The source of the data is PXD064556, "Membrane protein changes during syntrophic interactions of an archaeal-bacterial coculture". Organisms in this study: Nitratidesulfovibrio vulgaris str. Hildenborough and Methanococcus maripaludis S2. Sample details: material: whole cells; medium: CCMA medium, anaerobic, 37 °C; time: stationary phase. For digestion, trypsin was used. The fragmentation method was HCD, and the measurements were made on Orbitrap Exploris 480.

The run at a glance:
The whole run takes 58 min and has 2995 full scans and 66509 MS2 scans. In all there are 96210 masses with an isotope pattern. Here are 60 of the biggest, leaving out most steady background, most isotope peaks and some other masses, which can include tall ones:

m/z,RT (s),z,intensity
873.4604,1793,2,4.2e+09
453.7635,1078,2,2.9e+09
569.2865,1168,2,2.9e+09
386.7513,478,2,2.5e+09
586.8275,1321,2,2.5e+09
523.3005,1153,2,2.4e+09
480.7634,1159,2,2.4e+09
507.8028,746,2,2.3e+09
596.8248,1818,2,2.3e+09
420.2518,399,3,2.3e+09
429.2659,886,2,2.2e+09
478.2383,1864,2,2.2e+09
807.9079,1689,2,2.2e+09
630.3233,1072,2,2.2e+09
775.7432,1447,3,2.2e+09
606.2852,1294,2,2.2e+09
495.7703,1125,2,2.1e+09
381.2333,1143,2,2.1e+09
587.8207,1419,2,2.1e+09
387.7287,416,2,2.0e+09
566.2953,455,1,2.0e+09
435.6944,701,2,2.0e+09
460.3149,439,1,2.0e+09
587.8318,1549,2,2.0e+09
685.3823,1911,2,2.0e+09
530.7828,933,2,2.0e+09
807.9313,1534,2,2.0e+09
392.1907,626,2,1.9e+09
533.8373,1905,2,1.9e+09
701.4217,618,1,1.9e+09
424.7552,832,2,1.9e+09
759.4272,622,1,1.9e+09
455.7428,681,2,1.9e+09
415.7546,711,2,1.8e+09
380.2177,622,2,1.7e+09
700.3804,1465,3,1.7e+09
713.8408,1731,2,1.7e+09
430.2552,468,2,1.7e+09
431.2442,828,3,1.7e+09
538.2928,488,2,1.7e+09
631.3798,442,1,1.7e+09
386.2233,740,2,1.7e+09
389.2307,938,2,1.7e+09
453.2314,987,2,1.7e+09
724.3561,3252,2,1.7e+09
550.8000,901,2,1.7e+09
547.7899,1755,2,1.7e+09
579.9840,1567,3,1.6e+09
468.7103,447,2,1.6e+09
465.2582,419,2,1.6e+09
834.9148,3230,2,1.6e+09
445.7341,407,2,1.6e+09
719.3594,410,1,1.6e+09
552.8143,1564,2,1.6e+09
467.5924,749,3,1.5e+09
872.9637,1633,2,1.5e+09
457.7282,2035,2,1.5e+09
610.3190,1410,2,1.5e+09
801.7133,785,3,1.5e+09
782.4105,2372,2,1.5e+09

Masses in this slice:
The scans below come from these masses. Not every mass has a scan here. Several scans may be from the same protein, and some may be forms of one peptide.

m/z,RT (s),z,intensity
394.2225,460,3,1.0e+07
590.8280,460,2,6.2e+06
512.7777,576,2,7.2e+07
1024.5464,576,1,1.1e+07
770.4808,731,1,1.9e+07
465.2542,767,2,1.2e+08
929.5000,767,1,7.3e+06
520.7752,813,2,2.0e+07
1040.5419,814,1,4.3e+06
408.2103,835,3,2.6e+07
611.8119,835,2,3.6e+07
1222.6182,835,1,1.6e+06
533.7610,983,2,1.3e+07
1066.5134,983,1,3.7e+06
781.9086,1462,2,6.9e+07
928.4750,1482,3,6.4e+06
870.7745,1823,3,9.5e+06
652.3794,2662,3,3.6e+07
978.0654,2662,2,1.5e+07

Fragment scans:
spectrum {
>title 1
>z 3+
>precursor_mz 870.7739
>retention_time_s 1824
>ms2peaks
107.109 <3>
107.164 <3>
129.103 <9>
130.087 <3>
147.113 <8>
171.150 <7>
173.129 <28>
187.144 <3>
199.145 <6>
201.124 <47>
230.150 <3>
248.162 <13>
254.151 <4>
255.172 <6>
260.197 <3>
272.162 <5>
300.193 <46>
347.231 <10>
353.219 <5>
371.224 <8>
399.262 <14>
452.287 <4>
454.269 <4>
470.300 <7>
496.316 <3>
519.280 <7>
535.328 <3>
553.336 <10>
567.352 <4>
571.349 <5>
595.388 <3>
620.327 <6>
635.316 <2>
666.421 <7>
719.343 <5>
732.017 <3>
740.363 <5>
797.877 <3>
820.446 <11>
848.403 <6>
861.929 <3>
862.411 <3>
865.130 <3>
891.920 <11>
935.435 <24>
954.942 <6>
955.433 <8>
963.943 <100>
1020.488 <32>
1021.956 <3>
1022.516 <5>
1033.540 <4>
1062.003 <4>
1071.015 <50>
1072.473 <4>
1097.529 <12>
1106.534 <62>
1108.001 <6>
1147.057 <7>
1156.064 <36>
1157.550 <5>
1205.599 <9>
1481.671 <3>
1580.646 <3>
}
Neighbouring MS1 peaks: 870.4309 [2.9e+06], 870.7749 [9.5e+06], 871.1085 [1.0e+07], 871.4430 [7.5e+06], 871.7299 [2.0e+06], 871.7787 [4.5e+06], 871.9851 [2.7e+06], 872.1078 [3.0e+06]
Ion assignments:
m/z 147.113: y1 +K
m/z 248.162: y2 +T
m/z 347.231: y3 +V
m/z 519.280: y5 +GD
m/z 620.327: y6 +T
m/z 820.446: y8 +SL
m/z 740.363: y13 2+
m/z 797.877: y14 2+ +D
m/z 848.403: y15 2+ +T
m/z 891.920: y16 2+ +S
m/z 935.435: y17 2+ +S
m/z 963.943: y18 2+ +G
m/z 1020.488: y19 2+ +L
m/z 1071.015: y20 2+ +T
m/z 1106.534: y21 2+ +A
m/z 1156.064: y22 2+ +V
m/z 1205.599: y23 2+ +V
m/z 201.124: b2 +SL
m/z 300.193: b3 +V
m/z 399.262: b4 +V
m/z 470.300: b5 +A
m/z 571.349: b6 +T
m/z 129.103: y1-H2O
m/z 130.087: y1-NH3
m/z 230.150: y2-H2O
m/z 954.942: y18-H2O 2+
m/z 955.433: y18-NH3 2+
m/z 1062.003: y20-H2O 2+
m/z 1097.529: y21-H2O 2+
m/z 1147.057: y22-H2O 2+
m/z 452.287: b5-H2O
m/z 553.336: b6-H2O
m/z 666.421: b7-H2O
m/z 173.129: a2
m/z 171.150: internal VV-CO
m/z 199.145: internal VV
m/z 254.151: internal VAT-H2O
m/z 272.162: internal VAT
Rank 1: SLVVATLGSSTDEQRMDSLTGDVTK 99%

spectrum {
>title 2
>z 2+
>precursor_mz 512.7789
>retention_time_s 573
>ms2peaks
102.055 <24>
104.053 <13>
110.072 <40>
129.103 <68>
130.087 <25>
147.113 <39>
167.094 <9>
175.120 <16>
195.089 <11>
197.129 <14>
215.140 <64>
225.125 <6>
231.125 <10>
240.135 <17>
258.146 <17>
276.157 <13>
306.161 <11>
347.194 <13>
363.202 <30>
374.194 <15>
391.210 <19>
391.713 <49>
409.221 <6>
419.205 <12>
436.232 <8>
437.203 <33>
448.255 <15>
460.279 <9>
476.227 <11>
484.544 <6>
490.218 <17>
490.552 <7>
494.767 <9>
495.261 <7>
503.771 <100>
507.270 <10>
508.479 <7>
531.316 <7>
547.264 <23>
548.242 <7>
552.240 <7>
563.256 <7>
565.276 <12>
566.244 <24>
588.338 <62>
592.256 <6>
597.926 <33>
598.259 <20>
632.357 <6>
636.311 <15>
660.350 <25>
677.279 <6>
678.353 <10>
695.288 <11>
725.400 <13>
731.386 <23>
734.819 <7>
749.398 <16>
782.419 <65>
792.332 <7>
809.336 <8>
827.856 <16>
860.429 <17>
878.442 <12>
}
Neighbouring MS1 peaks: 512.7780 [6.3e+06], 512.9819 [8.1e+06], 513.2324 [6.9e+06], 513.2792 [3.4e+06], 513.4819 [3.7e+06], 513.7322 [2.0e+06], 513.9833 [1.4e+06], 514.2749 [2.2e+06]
Ion assignments:
m/z 147.113: y1 +K
m/z 276.157: y2 +E
m/z 347.194: y3 +A
m/z 460.279: y4 +L
m/z 531.316: y5 +A
m/z 588.338: y6 +G
m/z 725.400: y7 +H
m/z 363.202: y7 2+
m/z 782.419: y8 +G
m/z 391.713: y8 2+
m/z 448.255: y9 2+ +I
m/z 565.276: b6
m/z 749.398: b8 +LA
m/z 878.442: b9 +E
m/z 129.103: y1-H2O
m/z 130.087: y1-NH3
m/z 258.146: y2-H2O
m/z 225.125: b2-H2O
m/z 419.205: b4-H2O
m/z 476.227: b5-H2O
m/z 547.264: b6-H2O
m/z 660.350: b7-H2O
m/z 731.386: b8-H2O
m/z 860.429: b9-H2O
m/z 102.055: a1
m/z 215.140: a2
m/z 503.771: p-H2O 2+
m/z 167.094: internal GH-CO
m/z 195.089: internal GH
m/z 110.072: imm H
Rank 1: EIGHGALAEK 99%
Likely interfering peptide: EKHADDREKMNEEMMR (4+), giving y1 175.120, y2 306.161, y3 437.203, y4 566.244, y5 695.288, y6 809.336

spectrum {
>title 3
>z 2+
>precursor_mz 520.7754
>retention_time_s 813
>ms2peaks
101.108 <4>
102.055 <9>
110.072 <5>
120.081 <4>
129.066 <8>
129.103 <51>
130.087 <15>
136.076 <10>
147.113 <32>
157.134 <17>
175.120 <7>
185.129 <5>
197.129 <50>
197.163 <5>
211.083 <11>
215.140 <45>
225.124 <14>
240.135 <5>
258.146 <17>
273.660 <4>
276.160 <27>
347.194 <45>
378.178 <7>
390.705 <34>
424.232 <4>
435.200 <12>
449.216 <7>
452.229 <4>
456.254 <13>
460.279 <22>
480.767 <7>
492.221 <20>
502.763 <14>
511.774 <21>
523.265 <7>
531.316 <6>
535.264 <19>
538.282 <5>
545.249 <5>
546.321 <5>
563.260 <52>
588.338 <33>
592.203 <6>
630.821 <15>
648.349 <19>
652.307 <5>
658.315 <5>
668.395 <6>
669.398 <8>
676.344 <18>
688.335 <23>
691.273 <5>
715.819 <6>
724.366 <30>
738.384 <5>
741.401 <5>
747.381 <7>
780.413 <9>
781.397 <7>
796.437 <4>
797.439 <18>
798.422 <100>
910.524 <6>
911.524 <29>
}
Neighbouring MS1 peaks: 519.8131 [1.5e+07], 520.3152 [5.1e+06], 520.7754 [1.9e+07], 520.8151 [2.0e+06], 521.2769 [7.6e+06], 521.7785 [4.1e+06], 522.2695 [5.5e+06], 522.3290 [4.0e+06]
Relative to scan 2, this peptide measures about 15.99 Da heavier. Shared peaks include that scan's y1, y2, y3, y4, y5 and y6. Shifted by that mass, divided by the ion's charge: that scan's y7 to 741.401, y8 to 798.422, y9 2+ to 456.254.
Ion assignments:
m/z 147.113: y1 +K
m/z 276.160: y2 +E
m/z 347.194: y3 +A
m/z 460.279: y4 +L
m/z 531.316: y5 +A
m/z 588.338: y6 +G
m/z 741.401: y7 +H[+15.9949]
m/z 798.422: y8 +G
m/z 456.254: y9 2+ +I
m/z 129.103: y1-H2O
m/z 130.087: y1-NH3
m/z 258.146: y2-H2O
m/z 724.366: y7-NH3
m/z 780.413: y8-H2O
m/z 781.397: y8-NH3
m/z 390.705: y8-H2O 2+
m/z 225.124: b2-H2O
m/z 435.200: b4-H2O
m/z 492.221: b5-H2O
m/z 563.260: b6-H2O
m/z 676.344: b7-H2O
m/z 747.381: b8-H2O
m/z 102.055: a1
m/z 215.140: a2
m/z 511.774: p-H2O 2+
m/z 129.066: internal GA
m/z 157.134: internal AL-CO
m/z 185.129: internal AL
m/z 211.083: internal GH[+15.9949]
m/z 101.108: imm K
m/z 110.072: imm H
Rank 1: EIGH[+15.9949]GALAEK 90%

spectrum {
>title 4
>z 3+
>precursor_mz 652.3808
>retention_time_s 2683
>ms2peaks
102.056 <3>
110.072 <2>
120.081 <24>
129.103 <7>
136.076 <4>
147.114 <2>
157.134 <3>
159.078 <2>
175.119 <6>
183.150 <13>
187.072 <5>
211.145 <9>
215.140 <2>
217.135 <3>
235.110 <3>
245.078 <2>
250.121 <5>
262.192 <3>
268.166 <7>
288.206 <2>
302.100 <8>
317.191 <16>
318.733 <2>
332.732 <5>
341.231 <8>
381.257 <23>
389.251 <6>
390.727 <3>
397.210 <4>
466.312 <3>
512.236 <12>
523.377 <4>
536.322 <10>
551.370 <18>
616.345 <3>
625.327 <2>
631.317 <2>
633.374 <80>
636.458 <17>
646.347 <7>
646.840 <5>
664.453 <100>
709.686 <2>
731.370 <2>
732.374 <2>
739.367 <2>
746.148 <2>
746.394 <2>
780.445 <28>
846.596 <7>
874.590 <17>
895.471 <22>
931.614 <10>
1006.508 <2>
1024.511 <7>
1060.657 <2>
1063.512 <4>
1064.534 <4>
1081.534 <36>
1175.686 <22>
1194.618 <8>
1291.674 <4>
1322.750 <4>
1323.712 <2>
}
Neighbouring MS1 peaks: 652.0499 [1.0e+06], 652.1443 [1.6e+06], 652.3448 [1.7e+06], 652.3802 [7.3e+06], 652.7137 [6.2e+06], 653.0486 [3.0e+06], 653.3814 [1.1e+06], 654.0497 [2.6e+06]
Ion assignments:
m/z 175.119: y1 +R
m/z 288.206: y2 +L
m/z 389.251: y3 +T
m/z 536.322: y4 +F
m/z 633.374: y5 +P
m/z 317.191: y5 2+
m/z 780.445: y6 +F
m/z 390.727: y6 2+
m/z 895.471: y7 +D
m/z 1024.511: y8 +E
m/z 1081.534: y9 +G
m/z 1194.618: y10 +L
m/z 1291.674: y11 +P
m/z 646.347: y11 2+
m/z 341.231: b3 +ALR
m/z 551.370: b5 +PI
m/z 664.453: b6 +L
m/z 332.732: b6 2+
m/z 381.257: b7 2+ +P
m/z 874.590: b8 +L
m/z 931.614: b9 +G
m/z 466.312: b9 2+
m/z 1060.657: b10 +E
m/z 1175.686: b11 +D
m/z 1322.750: b12 +F
m/z 616.345: y5-NH3
m/z 1006.508: y8-H2O
m/z 157.134: a2
m/z 523.377: a5
m/z 636.458: a6
m/z 846.596: a8
m/z 159.078: internal GE-CO
m/z 183.150: internal PI-CO
m/z 187.072: internal GE
m/z 211.145: internal PI
m/z 215.140: internal TL
m/z 245.078: internal ED
m/z 268.166: internal PLG
m/z 302.100: internal GED
m/z 397.210: internal PLGE
m/z 512.236: internal PLGED
m/z 102.056: imm E
m/z 120.081: imm F
Rank 1: ALRPILPLGEDFPFTLR 99%

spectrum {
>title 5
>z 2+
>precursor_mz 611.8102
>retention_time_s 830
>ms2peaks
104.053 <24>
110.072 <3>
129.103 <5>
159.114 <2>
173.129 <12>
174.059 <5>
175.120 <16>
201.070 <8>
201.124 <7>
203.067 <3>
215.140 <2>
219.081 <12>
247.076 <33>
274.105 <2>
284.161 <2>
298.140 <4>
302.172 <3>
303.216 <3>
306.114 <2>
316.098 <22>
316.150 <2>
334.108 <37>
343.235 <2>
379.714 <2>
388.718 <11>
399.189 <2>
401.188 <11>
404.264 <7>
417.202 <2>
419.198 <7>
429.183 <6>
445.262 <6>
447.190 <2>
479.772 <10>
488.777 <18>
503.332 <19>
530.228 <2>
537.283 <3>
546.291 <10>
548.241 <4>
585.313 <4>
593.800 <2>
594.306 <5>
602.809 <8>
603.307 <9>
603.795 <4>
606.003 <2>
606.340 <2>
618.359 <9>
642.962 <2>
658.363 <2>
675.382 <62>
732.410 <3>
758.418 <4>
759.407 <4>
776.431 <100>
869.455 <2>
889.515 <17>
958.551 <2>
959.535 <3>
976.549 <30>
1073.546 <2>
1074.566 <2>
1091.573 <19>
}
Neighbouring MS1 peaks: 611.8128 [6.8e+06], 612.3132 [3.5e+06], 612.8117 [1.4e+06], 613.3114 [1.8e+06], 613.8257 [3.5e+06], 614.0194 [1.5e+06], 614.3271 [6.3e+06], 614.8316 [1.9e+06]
Ion assignments:
m/z 175.120: y1 +R
m/z 303.216: y2 +K
m/z 404.264: y3 +T
m/z 503.332: y4 +V
m/z 618.359: y5 +D
m/z 675.382: y6 +G
m/z 776.431: y7 +T
m/z 388.718: y7 2+
m/z 889.515: y8 +L
m/z 445.262: y8 2+
m/z 976.549: y9 +S
m/z 488.777: y9 2+
m/z 1091.573: y10 +D
m/z 546.291: y10 2+
m/z 247.076: b2 +MD
m/z 334.108: b3 +S
m/z 447.190: b4 +L
m/z 548.241: b5 +T
m/z 758.418: y7-H2O
m/z 759.407: y7-NH3
m/z 379.714: y7-H2O 2+
m/z 479.772: y9-H2O 2+
m/z 537.283: y10-H2O 2+
m/z 316.098: b3-H2O
m/z 429.183: b4-H2O
m/z 530.228: b5-H2O
m/z 219.081: a2
m/z 306.114: a3
m/z 419.198: a4
m/z 602.809: p-H2O 2+
m/z 173.129: internal SL-CO
m/z 201.124: internal SL
m/z 203.067: internal DS
m/z 215.140: internal LT
m/z 274.105: internal TGD
m/z 284.161: internal SLT-H2O
m/z 298.140: internal DSL-H2O
m/z 302.172: internal SLT
m/z 316.150: internal DSL
m/z 417.202: internal DSLT
m/z 104.053: imm M
m/z 603.307: p-H2O 2+ isotope
Rank 1: MDSLTGDVTKR 99%

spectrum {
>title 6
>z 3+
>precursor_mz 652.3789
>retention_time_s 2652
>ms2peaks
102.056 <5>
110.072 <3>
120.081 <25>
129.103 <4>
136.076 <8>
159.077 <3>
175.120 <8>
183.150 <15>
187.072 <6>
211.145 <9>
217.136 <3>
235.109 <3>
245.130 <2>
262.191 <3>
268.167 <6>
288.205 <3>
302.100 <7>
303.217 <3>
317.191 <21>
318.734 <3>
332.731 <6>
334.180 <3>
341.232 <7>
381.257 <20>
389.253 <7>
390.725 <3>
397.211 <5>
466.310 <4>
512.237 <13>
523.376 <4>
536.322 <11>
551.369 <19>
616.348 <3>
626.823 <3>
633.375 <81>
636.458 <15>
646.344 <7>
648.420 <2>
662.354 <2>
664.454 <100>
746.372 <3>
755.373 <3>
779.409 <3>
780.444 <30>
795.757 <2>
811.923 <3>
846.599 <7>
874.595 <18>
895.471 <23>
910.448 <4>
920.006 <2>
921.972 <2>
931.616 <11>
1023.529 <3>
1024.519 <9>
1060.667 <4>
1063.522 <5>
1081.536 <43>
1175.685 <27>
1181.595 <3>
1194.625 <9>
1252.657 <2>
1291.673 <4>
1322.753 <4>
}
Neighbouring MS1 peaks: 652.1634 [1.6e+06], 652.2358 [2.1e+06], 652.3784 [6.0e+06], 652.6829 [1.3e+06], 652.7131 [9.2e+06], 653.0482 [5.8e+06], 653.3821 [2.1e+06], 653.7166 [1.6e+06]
The same precursor as scan 4. The peaks in common include that scan's y6, y6 2+, y7, y8, y9, y10, y11 and y11 2+.
Ion assignments:
m/z 175.120: y1 +R
m/z 288.205: y2 +L
m/z 389.253: y3 +T
m/z 536.322: y4 +F
m/z 633.375: y5 +P
m/z 317.191: y5 2+
m/z 780.444: y6 +F
m/z 390.725: y6 2+
m/z 895.471: y7 +D
m/z 1024.519: y8 +E
m/z 1081.536: y9 +G
m/z 1194.625: y10 +L
m/z 1291.673: y11 +P
m/z 646.344: y11 2+
m/z 341.232: b3 +ALR
m/z 551.369: b5 +PI
m/z 664.454: b6 +L
m/z 332.731: b6 2+
m/z 381.257: b7 2+ +P
m/z 874.595: b8 +L
m/z 931.616: b9 +G
m/z 466.310: b9 2+
m/z 1060.667: b10 +E
m/z 1175.685: b11 +D
m/z 1322.753: b12 +F
m/z 616.348: y5-NH3
m/z 1063.522: y9-H2O
m/z 523.376: a5
m/z 636.458: a6
m/z 846.599: a8
m/z 159.077: internal GE-CO
m/z 183.150: internal PI-CO
m/z 187.072: internal GE
m/z 211.145: internal PI
m/z 217.136: internal FP-CO
m/z 245.130: internal FP
m/z 268.167: internal PLG
m/z 302.100: internal GED
m/z 397.211: internal PLGE
m/z 512.237: internal PLGED
m/z 102.056: imm E
m/z 120.081: imm F
Rank 1: ALRPILPLGEDFPFTLR 99%

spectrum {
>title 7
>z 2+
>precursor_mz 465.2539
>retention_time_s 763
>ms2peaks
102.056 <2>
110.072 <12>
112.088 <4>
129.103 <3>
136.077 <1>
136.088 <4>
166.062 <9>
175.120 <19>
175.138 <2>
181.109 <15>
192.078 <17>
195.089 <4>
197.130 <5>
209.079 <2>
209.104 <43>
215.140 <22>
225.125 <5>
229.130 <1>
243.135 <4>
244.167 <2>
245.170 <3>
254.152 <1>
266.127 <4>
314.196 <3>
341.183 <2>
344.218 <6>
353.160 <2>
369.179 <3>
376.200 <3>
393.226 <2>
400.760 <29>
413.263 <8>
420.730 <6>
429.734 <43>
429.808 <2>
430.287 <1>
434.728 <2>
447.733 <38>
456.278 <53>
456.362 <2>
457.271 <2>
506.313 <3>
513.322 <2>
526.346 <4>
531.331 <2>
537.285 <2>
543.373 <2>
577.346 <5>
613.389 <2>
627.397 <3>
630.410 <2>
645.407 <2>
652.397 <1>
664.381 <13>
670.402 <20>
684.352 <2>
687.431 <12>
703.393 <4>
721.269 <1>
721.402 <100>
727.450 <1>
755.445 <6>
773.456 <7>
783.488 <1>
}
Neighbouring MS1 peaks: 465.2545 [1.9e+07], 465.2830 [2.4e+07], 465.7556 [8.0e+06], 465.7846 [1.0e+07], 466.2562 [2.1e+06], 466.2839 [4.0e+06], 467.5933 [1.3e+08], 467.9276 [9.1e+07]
Ion assignments:
m/z 175.120: y1 +R
m/z 393.226: y3 +FA
m/z 506.313: y4 +L
m/z 577.346: y5 +A
m/z 664.381: y6 +S
m/z 721.402: y7 +G
m/z 429.734: y8 2+ +H
m/z 209.104: b2 +AH
m/z 266.127: b3 +G
m/z 353.160: b4 +S
m/z 537.285: b6 +AL
m/z 684.352: b7 +F
m/z 229.130: y2-NH3
m/z 376.200: y3-NH3
m/z 703.393: y7-H2O
m/z 420.730: y8-H2O 2+
m/z 181.109: a2
m/z 195.089: internal HG
m/z 110.072: imm H
m/z 112.088: imm R-NH3
Rank 1: AHGSALFAR 99%
Likely interfering peptide: ELGSIVRR (2+), giving b2 243.135, y3 430.287, y4 543.373, y5 630.410, y6 687.431, b7 755.445

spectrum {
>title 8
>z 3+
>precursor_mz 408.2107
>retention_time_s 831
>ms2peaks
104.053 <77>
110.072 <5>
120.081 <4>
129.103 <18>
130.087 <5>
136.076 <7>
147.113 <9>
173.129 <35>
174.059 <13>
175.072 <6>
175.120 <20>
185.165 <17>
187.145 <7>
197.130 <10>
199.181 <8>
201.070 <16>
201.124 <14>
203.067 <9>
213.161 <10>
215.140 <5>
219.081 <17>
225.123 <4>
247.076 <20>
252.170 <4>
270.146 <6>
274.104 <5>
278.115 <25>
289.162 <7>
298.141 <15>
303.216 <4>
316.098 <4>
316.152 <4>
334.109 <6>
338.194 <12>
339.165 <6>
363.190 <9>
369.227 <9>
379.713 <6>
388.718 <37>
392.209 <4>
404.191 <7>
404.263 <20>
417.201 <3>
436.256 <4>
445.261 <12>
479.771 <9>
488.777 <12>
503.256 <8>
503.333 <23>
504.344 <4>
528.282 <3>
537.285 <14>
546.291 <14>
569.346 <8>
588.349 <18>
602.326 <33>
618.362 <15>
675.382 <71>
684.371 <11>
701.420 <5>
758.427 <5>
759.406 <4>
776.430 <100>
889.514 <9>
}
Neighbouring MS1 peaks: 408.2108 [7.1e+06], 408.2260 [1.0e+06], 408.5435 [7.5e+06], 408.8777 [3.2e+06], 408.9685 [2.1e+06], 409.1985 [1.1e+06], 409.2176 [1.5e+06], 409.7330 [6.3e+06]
The same neutral mass as scan 5, in a different charge state and at about the same time. Shared peaks include that scan's y5, y6, y7, y7 2+, y8, y8 2+, y9 2+ and y10 2+.
Ion assignments:
m/z 175.120: y1 +R
m/z 303.216: y2 +K
m/z 404.263: y3 +T
m/z 503.333: y4 +V
m/z 252.170: y4 2+
m/z 618.362: y5 +D
m/z 675.382: y6 +G
m/z 338.194: y6 2+
m/z 776.430: y7 +T
m/z 388.718: y7 2+
m/z 889.514: y8 +L
m/z 445.261: y8 2+
m/z 488.777: y9 2+ +S
m/z 546.291: y10 2+ +D
m/z 247.076: b2 +MD
m/z 334.109: b3 +S
m/z 758.427: y7-H2O
m/z 759.406: y7-NH3
m/z 379.713: y7-H2O 2+
m/z 436.256: y8-H2O 2+
m/z 479.771: y9-H2O 2+
m/z 537.285: y10-H2O 2+
m/z 316.098: b3-H2O
m/z 219.081: a2
m/z 173.129: internal SL-CO
m/z 175.072: internal DS-CO
m/z 187.145: internal LT-CO
m/z 197.130: internal LT-H2O
m/z 201.124: internal SL
m/z 203.067: internal DS
m/z 215.140: internal LT
m/z 274.104: internal TGD
m/z 298.141: internal DSL-H2O
m/z 316.152: internal DSL
m/z 417.201: internal DSLT
m/z 104.053: imm M
Rank 1: MDSLTGDVTKR 99%

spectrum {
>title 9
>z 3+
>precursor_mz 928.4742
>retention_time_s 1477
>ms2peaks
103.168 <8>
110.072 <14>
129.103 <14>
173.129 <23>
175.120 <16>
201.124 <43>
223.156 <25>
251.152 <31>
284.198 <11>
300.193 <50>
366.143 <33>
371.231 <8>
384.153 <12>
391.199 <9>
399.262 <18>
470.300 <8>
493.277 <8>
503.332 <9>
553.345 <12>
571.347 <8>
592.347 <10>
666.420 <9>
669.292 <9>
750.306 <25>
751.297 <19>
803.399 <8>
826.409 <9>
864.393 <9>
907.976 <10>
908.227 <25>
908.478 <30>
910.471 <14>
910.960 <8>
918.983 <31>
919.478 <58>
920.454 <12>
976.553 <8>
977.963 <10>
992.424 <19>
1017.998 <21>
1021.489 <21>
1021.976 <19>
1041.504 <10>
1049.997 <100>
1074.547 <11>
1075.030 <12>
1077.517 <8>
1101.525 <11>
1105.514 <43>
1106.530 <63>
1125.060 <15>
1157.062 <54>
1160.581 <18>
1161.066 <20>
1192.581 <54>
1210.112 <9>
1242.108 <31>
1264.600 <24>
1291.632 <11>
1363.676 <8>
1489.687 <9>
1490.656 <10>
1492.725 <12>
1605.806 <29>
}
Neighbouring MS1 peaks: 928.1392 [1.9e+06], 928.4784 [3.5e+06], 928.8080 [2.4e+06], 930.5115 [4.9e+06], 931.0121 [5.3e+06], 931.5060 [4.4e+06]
Ion assignments:
m/z 175.120: y1 +R
m/z 503.332: y4 +VTK
m/z 976.553: y9
m/z 826.409: y14 2+
m/z 977.963: y17 2+ +STD
m/z 1021.489: y18 2+ +S
m/z 1049.997: y19 2+ +G
m/z 1106.530: y20 2+ +L
m/z 1157.062: y21 2+ +T
m/z 1192.581: y22 2+ +A
m/z 1242.108: y23 2+ +V
m/z 1291.632: y24 2+ +V
m/z 201.124: b2 +SL
m/z 300.193: b3 +V
m/z 399.262: b4 +V
m/z 470.300: b5 +A
m/z 571.347: b6 +T
m/z 1074.547: y10-NH3
m/z 1017.998: y19-CH4SO 2+
m/z 1125.060: y21-CH4SO 2+
m/z 1160.581: y22-CH4SO 2+
m/z 1210.112: y23-CH4SO 2+
m/z 553.345: b6-H2O
m/z 666.420: b7-H2O
m/z 173.129: a2
m/z 371.231: internal VVAT
Rank 1: SLVVATLGSSTDEQRM[+15.9949]DSLTGDVTKR via the M+1 peak 90%

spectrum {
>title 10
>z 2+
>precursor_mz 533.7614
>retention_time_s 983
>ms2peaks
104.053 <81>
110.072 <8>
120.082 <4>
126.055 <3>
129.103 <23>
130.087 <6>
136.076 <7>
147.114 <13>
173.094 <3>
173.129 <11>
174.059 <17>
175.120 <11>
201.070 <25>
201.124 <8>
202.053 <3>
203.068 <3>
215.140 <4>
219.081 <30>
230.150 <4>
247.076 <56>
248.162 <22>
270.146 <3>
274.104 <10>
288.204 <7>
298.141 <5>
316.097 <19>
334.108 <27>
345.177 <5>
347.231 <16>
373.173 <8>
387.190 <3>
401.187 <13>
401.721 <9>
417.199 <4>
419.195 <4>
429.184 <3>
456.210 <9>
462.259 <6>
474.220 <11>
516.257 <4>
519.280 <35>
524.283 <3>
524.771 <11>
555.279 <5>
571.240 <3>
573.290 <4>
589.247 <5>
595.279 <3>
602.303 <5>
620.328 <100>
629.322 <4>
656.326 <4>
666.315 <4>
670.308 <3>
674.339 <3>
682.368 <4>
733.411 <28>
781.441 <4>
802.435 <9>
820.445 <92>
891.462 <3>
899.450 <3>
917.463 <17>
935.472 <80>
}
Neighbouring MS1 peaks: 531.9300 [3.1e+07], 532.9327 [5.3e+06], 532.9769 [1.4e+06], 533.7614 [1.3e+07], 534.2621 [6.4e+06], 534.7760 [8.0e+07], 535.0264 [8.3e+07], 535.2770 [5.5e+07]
Against scan 5, this peptide measures about 156.10 Da lighter. Recurring here: scan 5's b2 and b3. Moved by the same mass: that scan's y2 to 147.114 (y1 here), y3 to 248.162 (y2 here), y4 to 347.231 (y3 here), y5 to 462.259 (y4 here), y6 to 519.280 (y5 here).
Ion assignments:
m/z 147.114: y1 +K
m/z 248.162: y2 +T
m/z 347.231: y3 +V
m/z 462.259: y4 +D
m/z 519.280: y5 +G
m/z 620.328: y6 +T
m/z 733.411: y7 +L
m/z 820.445: y8 +S
m/z 935.472: y9 +D
m/z 247.076: b2 +MD
m/z 334.108: b3 +S
m/z 129.103: y1-H2O
m/z 130.087: y1-NH3
m/z 230.150: y2-H2O
m/z 802.435: y8-H2O
m/z 401.721: y8-H2O 2+
m/z 917.463: y9-H2O
m/z 316.097: b3-H2O
m/z 429.184: b4-H2O
m/z 219.081: a2
m/z 173.129: internal SL-CO
m/z 201.124: internal SL
m/z 203.068: internal DS
m/z 215.140: internal LT
m/z 274.104: internal TGD
m/z 373.173: internal TGDV
m/z 387.190: internal LTGD
m/z 417.199: internal DSLT
m/z 104.053: imm M
Rank 1: MDSLTGDVTK 99%

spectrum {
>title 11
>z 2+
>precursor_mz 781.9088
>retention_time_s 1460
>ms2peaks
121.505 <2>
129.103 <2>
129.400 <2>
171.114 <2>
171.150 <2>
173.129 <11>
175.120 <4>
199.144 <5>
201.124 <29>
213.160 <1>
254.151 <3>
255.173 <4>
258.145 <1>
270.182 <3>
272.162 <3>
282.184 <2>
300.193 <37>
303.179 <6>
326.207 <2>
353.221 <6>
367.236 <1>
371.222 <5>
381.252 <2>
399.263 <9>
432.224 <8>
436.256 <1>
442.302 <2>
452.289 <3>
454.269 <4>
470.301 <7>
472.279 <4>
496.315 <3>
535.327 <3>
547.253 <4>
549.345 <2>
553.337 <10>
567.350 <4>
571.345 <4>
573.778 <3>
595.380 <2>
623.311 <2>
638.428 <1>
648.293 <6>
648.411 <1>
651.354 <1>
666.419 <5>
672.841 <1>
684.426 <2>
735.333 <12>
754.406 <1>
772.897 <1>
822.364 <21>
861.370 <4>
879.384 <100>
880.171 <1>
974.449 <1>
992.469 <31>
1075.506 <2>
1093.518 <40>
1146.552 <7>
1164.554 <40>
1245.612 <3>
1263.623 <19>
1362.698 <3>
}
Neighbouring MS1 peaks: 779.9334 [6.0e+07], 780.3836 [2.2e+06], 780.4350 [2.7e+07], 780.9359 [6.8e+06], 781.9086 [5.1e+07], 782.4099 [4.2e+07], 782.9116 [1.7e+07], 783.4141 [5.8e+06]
Compared with scan 1, this peptide measures about 1047.50 Da lighter. Shared peaks include scan 1's b2, b3, b4, b5 and b6.
Ion assignments:
m/z 175.120: y1 +R
m/z 303.179: y2 +Q
m/z 432.224: y3 +E
m/z 547.253: y4 +D
m/z 648.293: y5 +T
m/z 735.333: y6 +S
m/z 822.364: y7 +S
m/z 879.384: y8 +G
m/z 992.469: y9 +L
m/z 1093.518: y10 +T
m/z 1164.554: y11 +A
m/z 1263.623: y12 +V
m/z 1362.698: y13 +V
m/z 201.124: b2 +SL
m/z 300.193: b3 +V
m/z 399.263: b4 +V
m/z 470.301: b5 +A
m/z 571.345: b6 +T
m/z 684.426: b7 +L
m/z 861.370: y8-H2O
m/z 974.449: y9-H2O
m/z 1075.506: y10-H2O
m/z 1146.552: y11-H2O
m/z 573.778: y11-H2O 2+
m/z 1245.612: y12-H2O
m/z 623.311: y12-H2O 2+
m/z 672.841: y13-H2O 2+
m/z 282.184: b3-H2O
m/z 381.252: b4-H2O
m/z 452.289: b5-H2O
m/z 553.337: b6-H2O
m/z 666.419: b7-H2O
m/z 173.129: a2
m/z 442.302: a5
m/z 772.897: p-H2O 2+
m/z 171.114: internal VA
m/z 171.150: internal VV-CO
m/z 199.144: internal VV
m/z 213.160: internal LV
m/z 254.151: internal VAT-H2O
m/z 258.145: internal LGS
m/z 270.182: internal VVA
m/z 272.162: internal VAT
Rank 1: SLVVATLGSSTDEQR 99%

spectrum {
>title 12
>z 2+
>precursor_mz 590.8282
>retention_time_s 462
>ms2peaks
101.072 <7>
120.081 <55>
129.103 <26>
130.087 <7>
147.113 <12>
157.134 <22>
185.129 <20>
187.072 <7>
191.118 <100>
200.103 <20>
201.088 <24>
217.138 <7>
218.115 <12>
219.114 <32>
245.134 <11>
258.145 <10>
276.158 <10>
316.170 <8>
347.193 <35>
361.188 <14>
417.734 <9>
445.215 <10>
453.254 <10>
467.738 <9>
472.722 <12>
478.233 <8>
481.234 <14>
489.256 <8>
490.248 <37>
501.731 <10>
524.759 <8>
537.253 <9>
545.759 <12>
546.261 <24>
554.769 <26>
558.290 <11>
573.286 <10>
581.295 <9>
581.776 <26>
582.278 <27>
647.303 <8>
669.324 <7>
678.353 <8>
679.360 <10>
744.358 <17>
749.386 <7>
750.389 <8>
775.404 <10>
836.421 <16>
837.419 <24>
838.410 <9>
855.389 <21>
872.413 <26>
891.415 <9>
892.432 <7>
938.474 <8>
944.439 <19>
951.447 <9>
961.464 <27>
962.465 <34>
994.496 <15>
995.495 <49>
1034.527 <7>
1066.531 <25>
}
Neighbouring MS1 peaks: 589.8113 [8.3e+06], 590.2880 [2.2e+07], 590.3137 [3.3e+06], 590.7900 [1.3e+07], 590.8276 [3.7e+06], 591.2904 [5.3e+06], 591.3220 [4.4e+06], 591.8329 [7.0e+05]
Compared with scan 2, the neutral mass is about 156.10 Da heavier. Recurring here: that scan's y1, y2 and y3. Moved by the same mass: scan 2's b9 to 1034.527 (b10 here).
Ion assignments:
m/z 147.113: y1 +K
m/z 276.158: y2 +E
m/z 347.193: y3 +A
m/z 361.188: b7 2+
m/z 417.734: b8 2+ +L
m/z 453.254: b9 2+ +A
m/z 1034.527: b10 +E
m/z 129.103: y1-H2O
m/z 130.087: y1-NH3
m/z 258.145: y2-H2O
Rank 1: REIGHGALAEK 90%

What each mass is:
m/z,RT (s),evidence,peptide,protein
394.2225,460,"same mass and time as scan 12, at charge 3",REIGHGALAEK,pnp
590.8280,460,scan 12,REIGHGALAEK,pnp
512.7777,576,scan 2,EIGHGALAEK,pnp
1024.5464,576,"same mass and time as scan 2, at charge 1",EIGHGALAEK,pnp
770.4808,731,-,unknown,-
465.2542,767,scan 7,AHGSALFAR,pnp
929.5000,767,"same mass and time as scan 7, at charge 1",AHGSALFAR,pnp
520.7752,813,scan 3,EIGH[+15.9949]GALAEK,pnp
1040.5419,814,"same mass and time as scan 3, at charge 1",EIGH[+15.9949]GALAEK,pnp
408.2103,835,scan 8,MDSLTGDVTKR,pnp
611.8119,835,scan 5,MDSLTGDVTKR,pnp
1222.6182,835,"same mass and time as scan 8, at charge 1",MDSLTGDVTKR,pnp
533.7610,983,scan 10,MDSLTGDVTK,pnp
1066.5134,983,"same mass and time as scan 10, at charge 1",MDSLTGDVTK,pnp
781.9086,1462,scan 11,SLVVATLGSSTDEQR,pnp
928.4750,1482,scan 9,SLVVATLGSSTDEQRM[+15.9949]DSLTGDVTKR via the M+1 peak,pnp
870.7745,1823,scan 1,SLVVATLGSSTDEQRMDSLTGDVTK,pnp
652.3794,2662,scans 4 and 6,ALRPILPLGEDFPFTLR,pnp
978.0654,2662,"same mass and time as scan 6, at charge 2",ALRPILPLGEDFPFTLR,pnp

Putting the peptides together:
- Scans 1, 2, 3, 4, 5, 6, 7, 8, 9, 10, 11 and 12: 9 peptides of Polyribonucleotide nucleotidyltransferase (pnp, Q72ER6, Nitratidesulfovibrio vulgaris). These scans cover residues 344-352, 357-382 and 405-432 of its 760 residues.